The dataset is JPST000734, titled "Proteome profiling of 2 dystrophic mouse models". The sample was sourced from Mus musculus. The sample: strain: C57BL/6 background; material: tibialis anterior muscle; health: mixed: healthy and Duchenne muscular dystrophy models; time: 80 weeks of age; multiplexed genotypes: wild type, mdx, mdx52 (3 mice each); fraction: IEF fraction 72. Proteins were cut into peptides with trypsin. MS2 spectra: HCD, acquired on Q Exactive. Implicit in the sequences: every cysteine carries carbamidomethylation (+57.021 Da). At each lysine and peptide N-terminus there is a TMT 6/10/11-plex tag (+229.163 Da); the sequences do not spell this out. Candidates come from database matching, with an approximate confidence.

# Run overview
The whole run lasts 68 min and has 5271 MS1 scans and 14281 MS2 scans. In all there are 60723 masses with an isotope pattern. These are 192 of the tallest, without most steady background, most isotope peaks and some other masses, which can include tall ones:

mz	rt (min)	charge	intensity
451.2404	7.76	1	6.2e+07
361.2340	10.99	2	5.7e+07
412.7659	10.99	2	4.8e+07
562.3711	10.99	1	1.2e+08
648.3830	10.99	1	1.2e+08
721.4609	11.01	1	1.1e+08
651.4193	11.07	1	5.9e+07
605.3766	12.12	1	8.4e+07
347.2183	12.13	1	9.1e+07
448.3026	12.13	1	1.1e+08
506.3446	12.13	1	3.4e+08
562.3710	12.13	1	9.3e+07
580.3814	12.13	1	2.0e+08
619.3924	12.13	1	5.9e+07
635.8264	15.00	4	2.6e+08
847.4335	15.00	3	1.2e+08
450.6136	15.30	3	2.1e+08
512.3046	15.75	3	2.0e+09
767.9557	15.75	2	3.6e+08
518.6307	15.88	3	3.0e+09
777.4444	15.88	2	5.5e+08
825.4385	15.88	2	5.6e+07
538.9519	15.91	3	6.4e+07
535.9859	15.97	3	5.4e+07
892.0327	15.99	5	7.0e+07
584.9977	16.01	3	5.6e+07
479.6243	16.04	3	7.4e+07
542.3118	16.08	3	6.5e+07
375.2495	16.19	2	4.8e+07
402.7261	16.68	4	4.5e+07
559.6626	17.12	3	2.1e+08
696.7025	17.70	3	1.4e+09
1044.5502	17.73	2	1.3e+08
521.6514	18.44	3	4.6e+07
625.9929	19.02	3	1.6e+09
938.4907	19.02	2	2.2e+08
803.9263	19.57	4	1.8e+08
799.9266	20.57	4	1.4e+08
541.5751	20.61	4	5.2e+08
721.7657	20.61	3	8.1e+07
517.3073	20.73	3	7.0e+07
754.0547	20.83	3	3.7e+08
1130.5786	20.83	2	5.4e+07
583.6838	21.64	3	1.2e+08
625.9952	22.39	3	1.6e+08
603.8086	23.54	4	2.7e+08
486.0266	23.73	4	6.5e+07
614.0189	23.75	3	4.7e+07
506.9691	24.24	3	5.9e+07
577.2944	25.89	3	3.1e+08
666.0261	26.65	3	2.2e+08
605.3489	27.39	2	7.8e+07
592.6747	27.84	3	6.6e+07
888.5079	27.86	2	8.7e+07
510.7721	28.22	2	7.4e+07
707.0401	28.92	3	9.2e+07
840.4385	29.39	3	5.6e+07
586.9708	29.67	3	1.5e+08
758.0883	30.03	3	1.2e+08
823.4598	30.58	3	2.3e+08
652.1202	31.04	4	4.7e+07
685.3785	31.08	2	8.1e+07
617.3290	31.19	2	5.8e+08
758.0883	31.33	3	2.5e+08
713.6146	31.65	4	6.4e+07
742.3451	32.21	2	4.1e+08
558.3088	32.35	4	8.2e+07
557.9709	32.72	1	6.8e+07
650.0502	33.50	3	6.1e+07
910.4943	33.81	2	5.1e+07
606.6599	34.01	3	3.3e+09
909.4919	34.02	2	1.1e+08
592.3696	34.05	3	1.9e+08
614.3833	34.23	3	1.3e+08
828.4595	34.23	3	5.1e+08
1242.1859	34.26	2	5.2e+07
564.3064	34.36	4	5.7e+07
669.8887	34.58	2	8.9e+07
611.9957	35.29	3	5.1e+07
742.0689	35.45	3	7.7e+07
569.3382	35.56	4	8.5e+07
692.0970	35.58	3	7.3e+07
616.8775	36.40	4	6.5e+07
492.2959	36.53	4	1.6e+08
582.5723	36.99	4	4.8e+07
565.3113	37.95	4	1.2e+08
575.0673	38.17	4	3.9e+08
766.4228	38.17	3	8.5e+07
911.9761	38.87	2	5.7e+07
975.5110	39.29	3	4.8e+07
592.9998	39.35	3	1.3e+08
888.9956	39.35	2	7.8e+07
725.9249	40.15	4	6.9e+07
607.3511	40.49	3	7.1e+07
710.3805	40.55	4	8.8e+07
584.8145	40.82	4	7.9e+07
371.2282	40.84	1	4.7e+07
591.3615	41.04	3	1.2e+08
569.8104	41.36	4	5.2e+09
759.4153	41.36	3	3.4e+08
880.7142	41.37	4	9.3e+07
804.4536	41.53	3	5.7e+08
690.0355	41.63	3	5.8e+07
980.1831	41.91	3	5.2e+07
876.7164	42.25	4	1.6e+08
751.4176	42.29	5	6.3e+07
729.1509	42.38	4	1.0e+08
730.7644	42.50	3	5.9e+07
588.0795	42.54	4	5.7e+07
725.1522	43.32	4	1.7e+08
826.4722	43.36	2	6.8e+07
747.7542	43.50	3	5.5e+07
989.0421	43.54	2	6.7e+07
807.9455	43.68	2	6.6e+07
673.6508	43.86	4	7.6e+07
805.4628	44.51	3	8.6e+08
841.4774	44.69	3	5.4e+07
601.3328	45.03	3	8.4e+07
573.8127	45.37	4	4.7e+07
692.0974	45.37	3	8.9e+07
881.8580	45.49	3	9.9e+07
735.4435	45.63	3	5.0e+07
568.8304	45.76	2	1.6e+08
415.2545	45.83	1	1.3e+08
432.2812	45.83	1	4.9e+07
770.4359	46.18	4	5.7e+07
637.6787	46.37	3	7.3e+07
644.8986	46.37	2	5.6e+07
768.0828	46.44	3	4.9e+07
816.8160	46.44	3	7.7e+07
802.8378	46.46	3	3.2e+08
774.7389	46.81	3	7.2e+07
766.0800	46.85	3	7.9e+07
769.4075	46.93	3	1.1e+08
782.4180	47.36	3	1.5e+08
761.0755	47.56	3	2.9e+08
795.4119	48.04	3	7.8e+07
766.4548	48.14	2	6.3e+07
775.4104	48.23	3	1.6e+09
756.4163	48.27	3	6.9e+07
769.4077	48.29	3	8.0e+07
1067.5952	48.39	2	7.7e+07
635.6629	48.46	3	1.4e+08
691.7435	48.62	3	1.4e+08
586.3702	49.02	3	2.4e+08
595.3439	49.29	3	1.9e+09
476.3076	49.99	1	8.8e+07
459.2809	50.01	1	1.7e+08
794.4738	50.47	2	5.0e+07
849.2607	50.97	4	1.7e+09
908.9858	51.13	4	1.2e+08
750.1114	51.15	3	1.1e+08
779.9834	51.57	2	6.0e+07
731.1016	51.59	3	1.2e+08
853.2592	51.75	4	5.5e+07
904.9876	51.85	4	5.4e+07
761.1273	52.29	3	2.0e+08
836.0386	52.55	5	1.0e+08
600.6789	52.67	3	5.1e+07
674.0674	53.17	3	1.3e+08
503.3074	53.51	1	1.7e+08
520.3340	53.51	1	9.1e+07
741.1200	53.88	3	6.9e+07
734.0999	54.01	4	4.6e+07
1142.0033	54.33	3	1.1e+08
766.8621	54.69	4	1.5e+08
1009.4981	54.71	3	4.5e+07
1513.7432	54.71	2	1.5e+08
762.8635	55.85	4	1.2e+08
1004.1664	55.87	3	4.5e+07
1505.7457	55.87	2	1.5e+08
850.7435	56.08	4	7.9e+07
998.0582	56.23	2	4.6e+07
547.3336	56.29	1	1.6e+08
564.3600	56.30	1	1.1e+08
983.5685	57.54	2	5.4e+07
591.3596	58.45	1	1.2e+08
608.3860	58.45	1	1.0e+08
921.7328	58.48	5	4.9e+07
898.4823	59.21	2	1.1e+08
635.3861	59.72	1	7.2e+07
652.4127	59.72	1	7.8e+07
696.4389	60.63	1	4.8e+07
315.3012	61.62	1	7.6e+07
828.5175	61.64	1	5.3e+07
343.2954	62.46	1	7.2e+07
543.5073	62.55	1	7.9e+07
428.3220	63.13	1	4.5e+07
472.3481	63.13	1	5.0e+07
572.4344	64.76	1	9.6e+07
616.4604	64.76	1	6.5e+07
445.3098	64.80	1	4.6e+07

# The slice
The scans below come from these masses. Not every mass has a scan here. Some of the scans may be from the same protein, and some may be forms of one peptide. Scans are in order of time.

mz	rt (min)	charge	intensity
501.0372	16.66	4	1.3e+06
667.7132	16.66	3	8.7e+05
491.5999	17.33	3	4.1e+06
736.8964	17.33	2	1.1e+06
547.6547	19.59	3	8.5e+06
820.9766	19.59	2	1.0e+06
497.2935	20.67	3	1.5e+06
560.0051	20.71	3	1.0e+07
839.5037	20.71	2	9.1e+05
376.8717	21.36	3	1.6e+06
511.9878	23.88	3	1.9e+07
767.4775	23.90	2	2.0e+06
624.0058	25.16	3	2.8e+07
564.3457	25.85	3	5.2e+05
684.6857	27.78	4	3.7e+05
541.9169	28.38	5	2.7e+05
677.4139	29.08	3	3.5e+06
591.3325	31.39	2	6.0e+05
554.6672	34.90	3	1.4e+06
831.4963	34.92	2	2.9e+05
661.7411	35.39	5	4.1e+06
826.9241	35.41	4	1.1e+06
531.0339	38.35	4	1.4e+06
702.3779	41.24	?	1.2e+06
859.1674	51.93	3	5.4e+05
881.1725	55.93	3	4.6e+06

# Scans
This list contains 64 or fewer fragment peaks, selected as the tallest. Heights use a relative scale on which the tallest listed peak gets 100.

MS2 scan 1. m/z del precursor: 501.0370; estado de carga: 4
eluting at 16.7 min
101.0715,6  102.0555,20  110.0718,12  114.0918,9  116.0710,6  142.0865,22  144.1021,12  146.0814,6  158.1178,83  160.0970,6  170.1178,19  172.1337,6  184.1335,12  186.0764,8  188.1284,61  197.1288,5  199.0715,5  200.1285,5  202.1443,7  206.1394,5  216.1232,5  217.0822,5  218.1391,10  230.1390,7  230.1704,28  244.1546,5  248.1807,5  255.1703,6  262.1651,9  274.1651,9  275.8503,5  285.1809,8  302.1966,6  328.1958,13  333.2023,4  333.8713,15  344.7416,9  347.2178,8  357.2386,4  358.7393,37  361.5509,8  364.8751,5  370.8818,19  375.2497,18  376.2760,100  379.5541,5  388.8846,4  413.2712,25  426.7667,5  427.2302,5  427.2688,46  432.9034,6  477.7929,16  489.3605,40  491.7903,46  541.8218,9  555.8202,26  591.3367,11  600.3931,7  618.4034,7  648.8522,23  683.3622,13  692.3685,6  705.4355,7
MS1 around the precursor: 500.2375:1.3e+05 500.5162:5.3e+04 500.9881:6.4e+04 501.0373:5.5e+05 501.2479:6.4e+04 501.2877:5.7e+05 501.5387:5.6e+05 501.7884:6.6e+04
Best match: KEHEQADSEIK
Match confidence: almost certain
Source protein: Thyroid hormone receptor interactor 11 (Trip11, B2RY51)
Fragment matches:
Q immonium 101.0715
E immonium 102.0555
H immonium 110.0718
internal SE-H2O 199.0715
internal SE 217.0822
tag ion 230.1704
b3 3+ 285.1809
b4 3+ 328.1958
b2 2+ 358.7393
b5 3+ 370.8818
y1 376.2760
b3 2+ 427.2688
b7 3+ 432.9034
y2 489.3605
b4 2+ 491.7903
b5 2+ 555.8202
b6 2+ 591.3367
y3-H2O 600.3931
y3 618.4034
b7 2+ 648.8522
b8-H2O 2+ 683.3622
b8 2+ 692.3685
y4 705.4355

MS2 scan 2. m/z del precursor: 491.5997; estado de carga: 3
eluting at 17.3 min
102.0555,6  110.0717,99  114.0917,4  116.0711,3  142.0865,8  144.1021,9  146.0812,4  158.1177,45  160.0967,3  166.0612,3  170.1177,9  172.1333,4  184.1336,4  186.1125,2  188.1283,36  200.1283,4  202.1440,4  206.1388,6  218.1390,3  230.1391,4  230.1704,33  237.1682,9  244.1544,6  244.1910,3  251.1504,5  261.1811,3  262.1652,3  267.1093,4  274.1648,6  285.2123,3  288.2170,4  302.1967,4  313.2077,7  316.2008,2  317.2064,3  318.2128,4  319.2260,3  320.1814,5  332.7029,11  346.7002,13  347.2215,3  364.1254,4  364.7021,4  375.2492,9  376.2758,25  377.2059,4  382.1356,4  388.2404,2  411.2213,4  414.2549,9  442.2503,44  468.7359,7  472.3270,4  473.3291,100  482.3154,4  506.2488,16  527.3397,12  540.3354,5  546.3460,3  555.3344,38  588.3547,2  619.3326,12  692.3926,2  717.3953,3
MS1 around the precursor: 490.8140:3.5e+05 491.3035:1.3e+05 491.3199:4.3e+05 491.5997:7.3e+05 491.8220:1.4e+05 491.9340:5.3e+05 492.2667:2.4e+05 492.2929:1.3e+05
Best match: M[Oxidation]EIHEDPK
Match confidence: almost certain
Source protein: Myosin-binding protein C, fast-type (Mybpc2, Q5XKE0)
Fragment matches:
E immonium 102.0555
H immonium 110.0717
tag ion 230.1704
y2 2+ 237.1682
internal HED-H2O 364.1254
y1 376.2758
b1 377.2059
internal HED 382.1356
b2-CH4SO 442.2503
y2 473.3291
b2 506.2488
b3-CH4SO 555.3344
y3 588.3547
b3 619.3326
b4-CH4SO 692.3926
y4 717.3953

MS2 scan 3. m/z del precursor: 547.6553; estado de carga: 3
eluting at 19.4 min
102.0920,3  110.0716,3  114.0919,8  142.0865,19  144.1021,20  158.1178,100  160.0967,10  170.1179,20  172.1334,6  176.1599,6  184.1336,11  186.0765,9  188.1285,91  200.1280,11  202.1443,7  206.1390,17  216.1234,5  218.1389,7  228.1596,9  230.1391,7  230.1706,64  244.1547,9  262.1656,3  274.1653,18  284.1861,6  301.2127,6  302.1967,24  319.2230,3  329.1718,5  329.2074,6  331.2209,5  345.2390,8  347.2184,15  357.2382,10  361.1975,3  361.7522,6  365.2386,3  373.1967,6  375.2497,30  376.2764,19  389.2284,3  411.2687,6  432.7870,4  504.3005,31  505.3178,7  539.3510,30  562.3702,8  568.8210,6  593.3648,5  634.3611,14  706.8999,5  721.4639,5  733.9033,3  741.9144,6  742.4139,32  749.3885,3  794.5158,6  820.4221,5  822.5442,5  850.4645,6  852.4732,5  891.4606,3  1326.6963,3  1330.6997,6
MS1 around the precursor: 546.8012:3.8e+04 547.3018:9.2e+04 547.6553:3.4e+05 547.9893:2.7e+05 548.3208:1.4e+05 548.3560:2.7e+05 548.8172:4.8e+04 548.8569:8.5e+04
Best match: YKAADEEK
Match confidence: highly likely
Source protein: Haloacid dehalogenase-like hydrolase domain-containing protein 2 (Hdhd2, Q3UGR5)
Fragment matches:
tag ion 230.1706
y2-H2O 2+ 244.1547
a1 365.2386
y1 376.2764
b3 2+ 411.2687
b5 2+ 504.3005
y2 505.3178
b6 2+ 568.8210
y3 634.3611
y4 749.3885
y5 820.4221
y6 891.4606

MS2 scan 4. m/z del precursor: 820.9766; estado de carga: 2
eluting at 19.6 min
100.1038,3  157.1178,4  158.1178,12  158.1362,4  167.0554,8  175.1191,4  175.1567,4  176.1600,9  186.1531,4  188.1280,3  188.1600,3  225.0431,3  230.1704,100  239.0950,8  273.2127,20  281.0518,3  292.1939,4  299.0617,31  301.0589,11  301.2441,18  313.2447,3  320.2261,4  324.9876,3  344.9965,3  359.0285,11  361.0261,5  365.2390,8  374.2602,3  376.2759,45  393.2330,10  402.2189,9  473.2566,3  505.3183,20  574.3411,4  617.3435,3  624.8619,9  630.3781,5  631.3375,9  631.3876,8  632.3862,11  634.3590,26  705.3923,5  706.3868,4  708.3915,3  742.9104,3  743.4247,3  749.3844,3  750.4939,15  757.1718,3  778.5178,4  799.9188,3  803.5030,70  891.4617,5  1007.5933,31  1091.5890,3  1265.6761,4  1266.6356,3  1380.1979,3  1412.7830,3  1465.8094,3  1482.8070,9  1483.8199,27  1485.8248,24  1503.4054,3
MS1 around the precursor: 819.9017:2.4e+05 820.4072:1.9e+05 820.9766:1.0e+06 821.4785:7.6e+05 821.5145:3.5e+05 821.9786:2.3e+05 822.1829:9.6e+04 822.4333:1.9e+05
The same neutral mass as scan 3, in a different charge state and at about the same time. Recurring here: scan 3's y1, y2, y3, y4 and y6.
Best match: YKAADEEK
Match confidence: almost certain
Source protein: Haloacid dehalogenase-like hydrolase domain-containing protein 2 (Hdhd2, Q3UGR5)
Fragment matches:
tag ion 230.1704
a1 365.2390
y1 376.2759
b1 393.2330
y2 505.3183
y7 2+ 624.8619
y3 634.3590
y4 749.3844
b2 750.4939
y6 891.4617
b5 1007.5933
b7 1265.6761

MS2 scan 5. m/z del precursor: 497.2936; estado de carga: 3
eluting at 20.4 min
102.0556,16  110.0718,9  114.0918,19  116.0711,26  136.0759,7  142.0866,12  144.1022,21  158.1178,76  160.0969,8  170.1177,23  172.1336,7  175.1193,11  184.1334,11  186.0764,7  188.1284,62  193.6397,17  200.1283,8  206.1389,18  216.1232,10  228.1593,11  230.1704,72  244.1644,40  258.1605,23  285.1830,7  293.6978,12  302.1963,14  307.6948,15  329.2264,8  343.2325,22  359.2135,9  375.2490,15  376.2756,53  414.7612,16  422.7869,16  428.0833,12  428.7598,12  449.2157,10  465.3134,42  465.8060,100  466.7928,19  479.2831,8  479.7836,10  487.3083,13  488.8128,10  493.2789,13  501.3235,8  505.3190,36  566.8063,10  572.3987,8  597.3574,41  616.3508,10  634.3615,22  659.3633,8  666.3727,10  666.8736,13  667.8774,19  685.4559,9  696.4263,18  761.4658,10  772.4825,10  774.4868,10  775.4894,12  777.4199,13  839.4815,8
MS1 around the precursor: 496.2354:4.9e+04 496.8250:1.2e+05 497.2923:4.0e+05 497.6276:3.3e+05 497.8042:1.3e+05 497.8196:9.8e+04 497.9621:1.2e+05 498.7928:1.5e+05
Best match: REVVE[Methyl]EEK
Match confidence: highly likely
Source protein: Myosin-binding protein C, fast-type (Mybpc2, Q5XKE0)
Fragment matches:
E immonium 102.0556
b1 2+ 193.6397
tag ion 230.1704
b2 2+ 258.1605
b3 2+ 307.6948
y1 376.2756
b5 2+ 428.7598
y2-H2O 487.3083
b6 2+ 493.2789
y2 505.3190
b3-NH3 597.3574
y3-H2O 616.3508
y3 634.3615
b4-NH3 696.4263
y4 777.4199
b5-NH3 839.4815

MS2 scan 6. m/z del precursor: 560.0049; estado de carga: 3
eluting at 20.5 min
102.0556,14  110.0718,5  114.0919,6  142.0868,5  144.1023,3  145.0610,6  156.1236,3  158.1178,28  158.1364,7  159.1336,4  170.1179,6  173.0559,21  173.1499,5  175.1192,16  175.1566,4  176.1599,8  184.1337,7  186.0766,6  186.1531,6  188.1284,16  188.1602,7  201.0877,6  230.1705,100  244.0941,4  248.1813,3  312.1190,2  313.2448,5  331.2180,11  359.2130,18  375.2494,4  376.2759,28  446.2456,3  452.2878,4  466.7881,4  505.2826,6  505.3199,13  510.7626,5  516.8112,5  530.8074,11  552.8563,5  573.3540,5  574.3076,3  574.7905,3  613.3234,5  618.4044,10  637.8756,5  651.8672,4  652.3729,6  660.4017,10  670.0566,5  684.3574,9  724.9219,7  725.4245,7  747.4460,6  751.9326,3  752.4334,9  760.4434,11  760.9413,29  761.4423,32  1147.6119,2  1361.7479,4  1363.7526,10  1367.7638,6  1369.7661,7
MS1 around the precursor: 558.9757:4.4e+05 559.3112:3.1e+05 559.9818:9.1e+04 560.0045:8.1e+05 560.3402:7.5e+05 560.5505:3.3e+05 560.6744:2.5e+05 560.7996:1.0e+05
Best match: ESQKEIEK
Match confidence: almost certain
Source protein: Coiled-coil domain-containing protein 127 (Ccdc127, Q3TC33)
Fragment matches:
E immonium 102.0556
tag ion 230.1705
a1 331.2180
b1 359.2130
y1 376.2759
b2 446.2456
y2 505.3199
b5 2+ 530.8074
y5 2+ 552.8563
b3 574.3076
y3 618.4044
b7 2+ 651.8672
y7 2+ 660.4017
y4 747.4460

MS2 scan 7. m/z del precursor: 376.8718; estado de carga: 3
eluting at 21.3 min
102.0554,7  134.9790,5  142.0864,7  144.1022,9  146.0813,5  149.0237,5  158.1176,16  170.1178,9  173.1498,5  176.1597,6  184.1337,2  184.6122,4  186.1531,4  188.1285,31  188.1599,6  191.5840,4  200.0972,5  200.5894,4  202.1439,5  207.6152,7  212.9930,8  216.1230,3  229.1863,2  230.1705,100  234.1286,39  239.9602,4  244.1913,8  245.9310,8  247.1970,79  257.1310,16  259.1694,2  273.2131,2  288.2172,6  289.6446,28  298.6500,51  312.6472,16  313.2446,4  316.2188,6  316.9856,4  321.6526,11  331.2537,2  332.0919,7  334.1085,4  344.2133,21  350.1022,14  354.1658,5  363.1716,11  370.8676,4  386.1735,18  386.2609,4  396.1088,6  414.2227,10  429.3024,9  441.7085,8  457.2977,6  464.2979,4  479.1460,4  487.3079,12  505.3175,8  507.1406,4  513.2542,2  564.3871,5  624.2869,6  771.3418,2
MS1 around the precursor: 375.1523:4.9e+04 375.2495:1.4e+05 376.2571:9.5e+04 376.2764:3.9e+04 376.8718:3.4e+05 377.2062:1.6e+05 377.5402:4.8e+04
Best match: unknown

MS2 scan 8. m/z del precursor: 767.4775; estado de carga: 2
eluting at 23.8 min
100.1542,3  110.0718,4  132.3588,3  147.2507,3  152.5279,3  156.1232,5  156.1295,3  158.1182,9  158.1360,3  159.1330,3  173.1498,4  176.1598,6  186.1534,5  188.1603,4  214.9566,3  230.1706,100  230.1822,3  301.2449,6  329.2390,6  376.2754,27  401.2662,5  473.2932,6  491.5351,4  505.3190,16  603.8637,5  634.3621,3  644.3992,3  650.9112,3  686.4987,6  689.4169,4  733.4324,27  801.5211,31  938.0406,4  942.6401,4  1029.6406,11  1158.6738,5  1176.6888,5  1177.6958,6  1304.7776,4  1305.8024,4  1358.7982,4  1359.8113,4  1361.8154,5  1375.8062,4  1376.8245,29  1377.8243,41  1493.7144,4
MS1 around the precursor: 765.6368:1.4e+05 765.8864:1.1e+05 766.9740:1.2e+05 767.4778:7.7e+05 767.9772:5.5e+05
Best match: VKDVEEK
Match confidence: almost certain
Source protein: Choline-phosphate cytidylyltransferase A (Pcyt1a, P49586)
Fragment matches:
tag ion 230.1706
a1 301.2449
b1 329.2390
y1 376.2754
y2 505.3190
y3 634.3621
b2 686.4987
y4 733.4324
b3 801.5211
b5 1029.6406
b6 1158.6738

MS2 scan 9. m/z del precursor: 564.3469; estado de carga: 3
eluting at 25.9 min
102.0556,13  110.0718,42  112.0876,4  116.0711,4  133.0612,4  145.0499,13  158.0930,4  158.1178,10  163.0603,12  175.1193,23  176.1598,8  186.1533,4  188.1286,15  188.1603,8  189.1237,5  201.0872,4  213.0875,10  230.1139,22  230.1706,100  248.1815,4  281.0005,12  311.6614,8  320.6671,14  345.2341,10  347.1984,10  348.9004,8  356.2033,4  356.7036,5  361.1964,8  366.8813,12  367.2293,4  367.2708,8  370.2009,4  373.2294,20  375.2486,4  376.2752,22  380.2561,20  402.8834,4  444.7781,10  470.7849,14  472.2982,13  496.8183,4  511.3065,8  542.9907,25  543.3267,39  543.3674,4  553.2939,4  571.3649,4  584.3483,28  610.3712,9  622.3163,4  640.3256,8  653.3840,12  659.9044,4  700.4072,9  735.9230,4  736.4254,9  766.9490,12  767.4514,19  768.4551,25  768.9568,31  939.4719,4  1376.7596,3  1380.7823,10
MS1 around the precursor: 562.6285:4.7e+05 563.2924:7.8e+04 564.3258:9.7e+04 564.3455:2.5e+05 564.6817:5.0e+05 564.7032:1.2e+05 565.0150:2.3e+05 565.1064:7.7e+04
Best match: E[Methyl]VVEEEKK
Match confidence: about even
Source protein: Myosin-binding protein C, fast-type (Mybpc2, Q5XKE0), if the peptide is right
Fragment matches:
E immonium 102.0556
tag ion 230.1706
a1 345.2341
y2 2+ 367.2708
b1 373.2294
y1 376.2752
b2 472.2982
a3 543.3674
b3 571.3649
y6 2+ 610.3712
y7 2+ 659.9044
b4 700.4072

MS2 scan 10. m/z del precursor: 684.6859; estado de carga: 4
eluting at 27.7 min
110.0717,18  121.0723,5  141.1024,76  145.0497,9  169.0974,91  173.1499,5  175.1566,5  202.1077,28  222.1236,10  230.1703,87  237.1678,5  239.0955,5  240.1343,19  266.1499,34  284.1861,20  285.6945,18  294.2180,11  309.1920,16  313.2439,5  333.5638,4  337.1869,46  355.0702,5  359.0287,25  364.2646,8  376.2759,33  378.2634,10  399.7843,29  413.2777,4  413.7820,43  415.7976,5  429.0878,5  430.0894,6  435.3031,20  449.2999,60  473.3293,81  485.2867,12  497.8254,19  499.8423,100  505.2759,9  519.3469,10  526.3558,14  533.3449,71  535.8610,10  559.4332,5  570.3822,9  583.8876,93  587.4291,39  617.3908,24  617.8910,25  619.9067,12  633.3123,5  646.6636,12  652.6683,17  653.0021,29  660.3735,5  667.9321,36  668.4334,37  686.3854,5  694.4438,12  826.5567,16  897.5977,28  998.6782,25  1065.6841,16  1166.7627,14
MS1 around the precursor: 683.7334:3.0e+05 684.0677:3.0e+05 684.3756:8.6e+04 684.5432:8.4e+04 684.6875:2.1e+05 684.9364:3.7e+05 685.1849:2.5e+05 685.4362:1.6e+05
Best match: KPAAAPAPAPAPAPAPAKPK
Match confidence: almost certain
Source protein: Myosin light chain 1/3, skeletal muscle isoform (Myl1, P05977)
Fragment matches:
internal PA-CO 141.1024
internal PA 169.0974
tag ion 230.1703
y2 2+ 237.1678
internal PAA 240.1343
internal PAP 266.1499
b1 2+ 294.2180
y5 3+ 333.5638
internal APAP 337.1869
y1 376.2759
b3 2+ 378.2634
y8 3+ 413.2777
b4 2+ 413.7820
y3 2+ 415.7976
b5 2+ 449.2999
y2 473.3293
b6 2+ 497.8254
y5 2+ 499.8423
internal PAPAPA 505.2759
internal PAK 526.3558
b7 2+ 533.3449
a1 559.4332
y7 2+ 583.8876
b1 587.4291
b9 2+ 617.3908
b9 2+ 13C 617.8910
y9 2+ 667.9321
y9 2+ 13C 668.4334
internal PAPAK 694.4438
b4 826.5567
b5 897.5977
y5 998.6782
b7 1065.6841
y7 1166.7627

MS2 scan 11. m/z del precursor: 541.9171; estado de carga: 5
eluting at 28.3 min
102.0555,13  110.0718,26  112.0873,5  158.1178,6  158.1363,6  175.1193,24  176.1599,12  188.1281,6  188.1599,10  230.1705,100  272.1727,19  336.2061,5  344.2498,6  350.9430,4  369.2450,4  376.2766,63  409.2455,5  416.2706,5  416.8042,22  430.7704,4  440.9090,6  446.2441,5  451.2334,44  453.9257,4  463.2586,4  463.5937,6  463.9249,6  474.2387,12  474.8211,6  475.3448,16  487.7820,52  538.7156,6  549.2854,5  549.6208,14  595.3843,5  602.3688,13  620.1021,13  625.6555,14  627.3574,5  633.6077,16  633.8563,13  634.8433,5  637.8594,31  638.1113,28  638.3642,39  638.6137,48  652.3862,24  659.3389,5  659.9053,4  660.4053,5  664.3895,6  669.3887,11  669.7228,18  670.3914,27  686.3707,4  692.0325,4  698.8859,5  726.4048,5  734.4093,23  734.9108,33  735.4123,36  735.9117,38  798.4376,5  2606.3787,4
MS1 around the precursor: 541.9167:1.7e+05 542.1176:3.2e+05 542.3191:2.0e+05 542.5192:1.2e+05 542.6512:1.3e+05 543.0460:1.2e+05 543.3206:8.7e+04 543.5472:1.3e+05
Best match: RPSESDKEEELDKVK
Match confidence: almost certain
Source protein: A-kinase anchor protein 12 (Akap12, Q9WTQ5)
Fragment matches:
E immonium 102.0555
R-NH3 immonium 112.0873
tag ion 230.1705
y1 376.2766
y3 2+ 416.8042
b6 2+ 451.2334
b8 3+ 463.2586
b8 3+ 13C 463.5937
b8 3+ 13C2 463.9249
y2 475.3448
b10 3+ 549.2854
y6 2+ 595.3843
y9 3+ 602.3688
y7 2+ 659.9053
y7 2+ 13C 660.4053
y11 3+ 669.7228

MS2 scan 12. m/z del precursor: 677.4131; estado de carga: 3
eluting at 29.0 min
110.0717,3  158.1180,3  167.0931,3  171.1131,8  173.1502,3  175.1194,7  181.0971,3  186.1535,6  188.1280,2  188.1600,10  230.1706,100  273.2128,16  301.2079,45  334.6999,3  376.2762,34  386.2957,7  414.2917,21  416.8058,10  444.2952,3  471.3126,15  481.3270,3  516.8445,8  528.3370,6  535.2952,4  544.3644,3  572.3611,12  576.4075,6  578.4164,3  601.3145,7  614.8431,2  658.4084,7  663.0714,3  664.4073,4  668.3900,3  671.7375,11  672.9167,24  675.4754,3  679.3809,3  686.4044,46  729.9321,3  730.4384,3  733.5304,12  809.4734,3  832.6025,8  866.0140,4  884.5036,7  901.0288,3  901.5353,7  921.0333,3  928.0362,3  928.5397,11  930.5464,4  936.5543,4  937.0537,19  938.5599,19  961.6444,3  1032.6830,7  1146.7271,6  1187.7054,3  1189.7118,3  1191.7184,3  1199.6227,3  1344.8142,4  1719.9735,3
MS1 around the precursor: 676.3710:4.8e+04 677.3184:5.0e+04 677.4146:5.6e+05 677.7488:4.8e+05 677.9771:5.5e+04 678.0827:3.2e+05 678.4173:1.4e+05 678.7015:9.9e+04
Best match: ALGTNPTNAEVKK
Match confidence: almost certain
Source protein: Myosin light chain 1/3, skeletal muscle isoform (Myl1, P05977)
Fragment matches:
internal LG 171.1131
tag ion 230.1706
a1 273.2128
b1 301.2079
y1 376.2762
a2 386.2957
b2 414.2917
y3 2+ 416.8058
b3 471.3126
y4 2+ 481.3270
y5 2+ 516.8445
a4 544.3644
b4 572.3611
a5 658.4084
y8-NH3 2+ 664.4073
b5-H2O 668.3900
prec-NH3 3+ 671.7375
y8 2+ 672.9167
b5 686.4044
y9 2+ 729.9321
y9 2+ 13C 730.4384
y2 733.5304
y3 832.6025
b7 884.5036
y4 961.6444
y5 1032.6830
y6 1146.7271
y8 1344.8142

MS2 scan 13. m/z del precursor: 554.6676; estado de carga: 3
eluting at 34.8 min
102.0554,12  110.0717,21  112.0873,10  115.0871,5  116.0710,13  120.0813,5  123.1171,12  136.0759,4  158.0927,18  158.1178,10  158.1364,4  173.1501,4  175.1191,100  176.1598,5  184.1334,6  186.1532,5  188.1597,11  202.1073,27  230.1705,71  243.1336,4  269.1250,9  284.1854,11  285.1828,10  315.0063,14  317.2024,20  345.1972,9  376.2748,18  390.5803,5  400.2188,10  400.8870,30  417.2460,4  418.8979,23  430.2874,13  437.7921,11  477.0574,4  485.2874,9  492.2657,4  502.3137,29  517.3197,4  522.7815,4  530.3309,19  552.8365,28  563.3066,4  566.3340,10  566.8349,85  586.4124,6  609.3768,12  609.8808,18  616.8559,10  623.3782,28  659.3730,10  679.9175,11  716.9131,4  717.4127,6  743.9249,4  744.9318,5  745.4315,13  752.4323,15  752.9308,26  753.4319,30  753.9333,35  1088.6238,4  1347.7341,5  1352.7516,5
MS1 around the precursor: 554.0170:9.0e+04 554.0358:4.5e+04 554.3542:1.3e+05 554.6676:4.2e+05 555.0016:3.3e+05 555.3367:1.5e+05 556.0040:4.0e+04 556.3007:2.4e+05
Best match: SISKEEILER
Match confidence: almost certain
Source protein: Peroxisomal bifunctional enzyme (Ehhadh, Q9DBM2)
Fragment matches:
E immonium 102.0554
R-NH3 immonium 112.0873
y1-NH3 158.0927
y1 175.1191
tag ion 230.1705
b1 317.2024
y3-NH3 400.2188
y3 417.2460
b2 430.2874
b4 2+ 437.7921
b5 2+ 502.3137
b3 517.3197
y4 530.3309
b6 2+ 566.8349
y8 2+ 616.8559
b7 2+ 623.3782
y5 659.3730
b8 2+ 679.9175

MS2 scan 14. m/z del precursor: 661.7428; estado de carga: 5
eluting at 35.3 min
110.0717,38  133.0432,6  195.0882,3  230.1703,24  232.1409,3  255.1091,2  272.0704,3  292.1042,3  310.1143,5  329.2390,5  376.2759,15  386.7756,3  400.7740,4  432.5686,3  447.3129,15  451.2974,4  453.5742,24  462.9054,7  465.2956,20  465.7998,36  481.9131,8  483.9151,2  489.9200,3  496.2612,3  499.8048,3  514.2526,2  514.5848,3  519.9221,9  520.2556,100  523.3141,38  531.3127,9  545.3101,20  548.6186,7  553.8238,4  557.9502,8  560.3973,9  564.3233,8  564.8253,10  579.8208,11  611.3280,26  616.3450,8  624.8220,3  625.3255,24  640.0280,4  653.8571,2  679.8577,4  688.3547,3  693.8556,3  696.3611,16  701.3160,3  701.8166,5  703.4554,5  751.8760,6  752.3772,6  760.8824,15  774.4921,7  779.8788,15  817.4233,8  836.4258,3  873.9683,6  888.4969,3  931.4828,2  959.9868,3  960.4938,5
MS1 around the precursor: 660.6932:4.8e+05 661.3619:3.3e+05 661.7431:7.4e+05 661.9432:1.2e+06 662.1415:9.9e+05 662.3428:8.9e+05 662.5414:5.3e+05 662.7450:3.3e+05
Best match: VNKECCHGDLLECADDRAE[Methyl]LAK
Match confidence: highly likely
Source protein: Albumin (Alb, P07724)
Fragment matches:
H immonium 110.0717
C(cam) immonium 133.0432
internal HG 195.0882
tag ion 230.1703
internal HGD 310.1143
b1 329.2390
y1 376.2759
b3 2+ 400.7740
y2 447.3129
b7 3+ 462.9054
b4 2+ 465.2956
y6 2+ 465.7998
b8 3+ 481.9131
b9 3+ 520.2556
y7 2+ 523.3141
b5 2+ 545.3101
b10 3+ 557.9502
y3 560.3973
y9 2+ 616.3450
b6 2+ 625.3255
b7 2+ 693.8556
y10 2+ 696.3611
y4 703.4554
y11-H2O 2+ 751.8760
y11-H2O 2+ 13C 752.3772
y11 2+ 760.8824
y5 774.4921
b9 2+ 779.8788
y12 2+ 817.4233
b10 2+ 836.4258
y13 2+ 873.9683
y14 2+ 931.4828
y15 2+ 959.9868
y15 2+ 13C 960.4938

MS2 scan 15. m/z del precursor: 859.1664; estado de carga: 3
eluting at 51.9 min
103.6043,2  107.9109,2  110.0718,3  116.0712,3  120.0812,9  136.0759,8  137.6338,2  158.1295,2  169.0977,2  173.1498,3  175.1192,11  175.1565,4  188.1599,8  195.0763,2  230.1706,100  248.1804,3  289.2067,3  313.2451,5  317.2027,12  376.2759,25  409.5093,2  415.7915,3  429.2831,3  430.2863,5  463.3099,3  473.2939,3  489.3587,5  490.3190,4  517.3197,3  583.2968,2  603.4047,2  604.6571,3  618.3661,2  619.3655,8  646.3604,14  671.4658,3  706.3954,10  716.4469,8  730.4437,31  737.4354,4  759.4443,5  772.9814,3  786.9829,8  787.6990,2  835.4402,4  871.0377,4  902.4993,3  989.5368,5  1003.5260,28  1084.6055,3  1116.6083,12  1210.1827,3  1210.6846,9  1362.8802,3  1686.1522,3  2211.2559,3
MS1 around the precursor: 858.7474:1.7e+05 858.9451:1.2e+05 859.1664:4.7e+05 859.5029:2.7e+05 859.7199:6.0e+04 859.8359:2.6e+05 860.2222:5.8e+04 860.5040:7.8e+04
Best match: SLSELE[Methyl]SLKLPAESNEK
Match confidence: highly likely
Source protein: Oxysterol-binding protein 1 (Osbp, Q3B7Z2)
Fragment matches:
internal PA 169.0977
tag ion 230.1706
a1 289.2067
b1 317.2027
y1 376.2759
b2 430.2863
b3 517.3197
a4 618.3661
y3 619.3655
b4 646.3604
internal SLKL 671.4658
y4 706.3954
b9 2+ 730.4437
y9 2+ 737.4354
b5 759.4443
b10 2+ 786.9829
y5 835.4402
b12 2+ 871.0377
b6 902.4993
b7 989.5368
y7 1003.5260
b8-H2O 1084.6055
y8 1116.6083

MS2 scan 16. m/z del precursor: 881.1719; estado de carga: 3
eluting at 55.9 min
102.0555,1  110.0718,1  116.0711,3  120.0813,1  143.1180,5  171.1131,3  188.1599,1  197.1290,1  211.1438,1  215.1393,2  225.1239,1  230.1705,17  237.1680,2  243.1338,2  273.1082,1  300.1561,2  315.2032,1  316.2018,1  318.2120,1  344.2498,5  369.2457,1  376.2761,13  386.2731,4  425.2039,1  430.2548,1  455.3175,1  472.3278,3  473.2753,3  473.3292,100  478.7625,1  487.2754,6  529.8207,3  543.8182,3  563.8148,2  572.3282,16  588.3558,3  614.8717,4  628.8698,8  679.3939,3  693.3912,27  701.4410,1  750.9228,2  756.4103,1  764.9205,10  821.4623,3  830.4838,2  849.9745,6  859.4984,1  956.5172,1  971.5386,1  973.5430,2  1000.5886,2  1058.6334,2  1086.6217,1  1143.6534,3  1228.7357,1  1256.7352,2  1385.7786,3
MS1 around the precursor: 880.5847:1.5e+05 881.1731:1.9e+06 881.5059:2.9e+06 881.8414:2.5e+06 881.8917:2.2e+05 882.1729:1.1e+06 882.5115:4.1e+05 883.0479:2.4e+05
Best match: RPFTQNLGLE[Methyl]ELGIELDPK
Match confidence: highly likely
Source protein: Dihydrolipoyl dehydrogenase, mitochondrial (Dld, O08749)
Fragment matches:
E immonium 102.0555
F immonium 120.0813
internal LG-CO 143.1180
internal LG 171.1131
internal EL-CO 215.1393
internal EL-H2O 225.1239
tag ion 230.1705
y2 2+ 237.1680
internal EL 243.1338
internal E[Methyl]E 273.1082
internal ELG 300.1561
y1 376.2761
b1 386.2731
b5 2+ 430.2548
y2-H2O 455.3175
y2 473.3292
b6-NH3 2+ 478.7625
b6 2+ 487.2754
b7 2+ 543.8182
b8-NH3 2+ 563.8148
b8 2+ 572.3282
y3 588.3558
b9 2+ 628.8698
y10 2+ 693.3912
y4 701.4410
b11-NH3 2+ 756.4103
b11 2+ 764.9205
b12 2+ 821.4623
y5 830.4838
b13 2+ 849.9745
b5 859.4984
b6-NH3 956.5172
b6 973.5430
y7 1000.5886
a7 1058.6334
b7 1086.6217
b8 1143.6534
a9 1228.7357
b9 1256.7352
y10 1385.7786

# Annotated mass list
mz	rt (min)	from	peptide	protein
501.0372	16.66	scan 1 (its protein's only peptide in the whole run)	KEHEQADSEIK	Trip11 (rests on one peptide)
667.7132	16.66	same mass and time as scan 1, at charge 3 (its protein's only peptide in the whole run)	KEHEQADSEIK	Trip11 (rests on one peptide)
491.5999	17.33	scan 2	M[Oxidation]EIHEDPK	Mybpc2
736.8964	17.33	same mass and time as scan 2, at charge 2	M[Oxidation]EIHEDPK	Mybpc2
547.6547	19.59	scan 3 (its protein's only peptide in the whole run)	YKAADEEK	Hdhd2 (rests on one peptide)
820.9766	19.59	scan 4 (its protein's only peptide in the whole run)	YKAADEEK	Hdhd2 (rests on one peptide)
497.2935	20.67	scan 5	REVVE[Methyl]EEK	Mybpc2
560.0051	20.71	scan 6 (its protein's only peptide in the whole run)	ESQKEIEK	Ccdc127 (rests on one peptide)
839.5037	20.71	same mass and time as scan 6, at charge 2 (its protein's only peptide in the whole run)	ESQKEIEK	Ccdc127 (rests on one peptide)
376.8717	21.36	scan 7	no label	-
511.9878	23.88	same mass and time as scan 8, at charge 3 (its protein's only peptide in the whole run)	VKDVEEK	Pcyt1a (rests on one peptide)
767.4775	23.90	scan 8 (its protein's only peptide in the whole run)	VKDVEEK	Pcyt1a (rests on one peptide)
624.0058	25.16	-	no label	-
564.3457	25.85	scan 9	E[Methyl]VVEEEKK (only a guess)	Mybpc2, if the peptide is right
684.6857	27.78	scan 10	KPAAAPAPAPAPAPAPAKPK	Myl1
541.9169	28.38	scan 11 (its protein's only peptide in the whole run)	RPSESDKEEELDKVK	Akap12 (rests on one peptide)
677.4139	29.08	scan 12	ALGTNPTNAEVKK	Myl1
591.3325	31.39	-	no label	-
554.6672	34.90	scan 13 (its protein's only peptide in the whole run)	SISKEEILER	Ehhadh (rests on one peptide)
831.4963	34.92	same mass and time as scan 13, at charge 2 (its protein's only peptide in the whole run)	SISKEEILER	Ehhadh (rests on one peptide)
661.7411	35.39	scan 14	VNKECCHGDLLECADDRAE[Methyl]LAK	Alb
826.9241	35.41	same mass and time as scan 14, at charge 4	VNKECCHGDLLECADDRAE[Methyl]LAK	Alb
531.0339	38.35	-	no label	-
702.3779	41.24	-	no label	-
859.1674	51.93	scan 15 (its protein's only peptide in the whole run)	SLSELE[Methyl]SLKLPAESNEK	Osbp (rests on one peptide)
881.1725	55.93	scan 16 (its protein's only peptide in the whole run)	RPFTQNLGLE[Methyl]ELGIELDPK	Dld (rests on one peptide)

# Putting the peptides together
- Scans 2 and 5: 2 peptides of Myosin-binding protein C, fast-type (Mybpc2, Q5XKE0). These scans cover residues 187-194 and 1081-1088 of its 1136 residues. Scan 9 may belong here too.
- Scans 10 and 12: 2 peptides of Myosin light chain 1/3, skeletal muscle isoform (Myl1, P05977). These scans cover residues 9-28 and 75-87 of its 188 residues.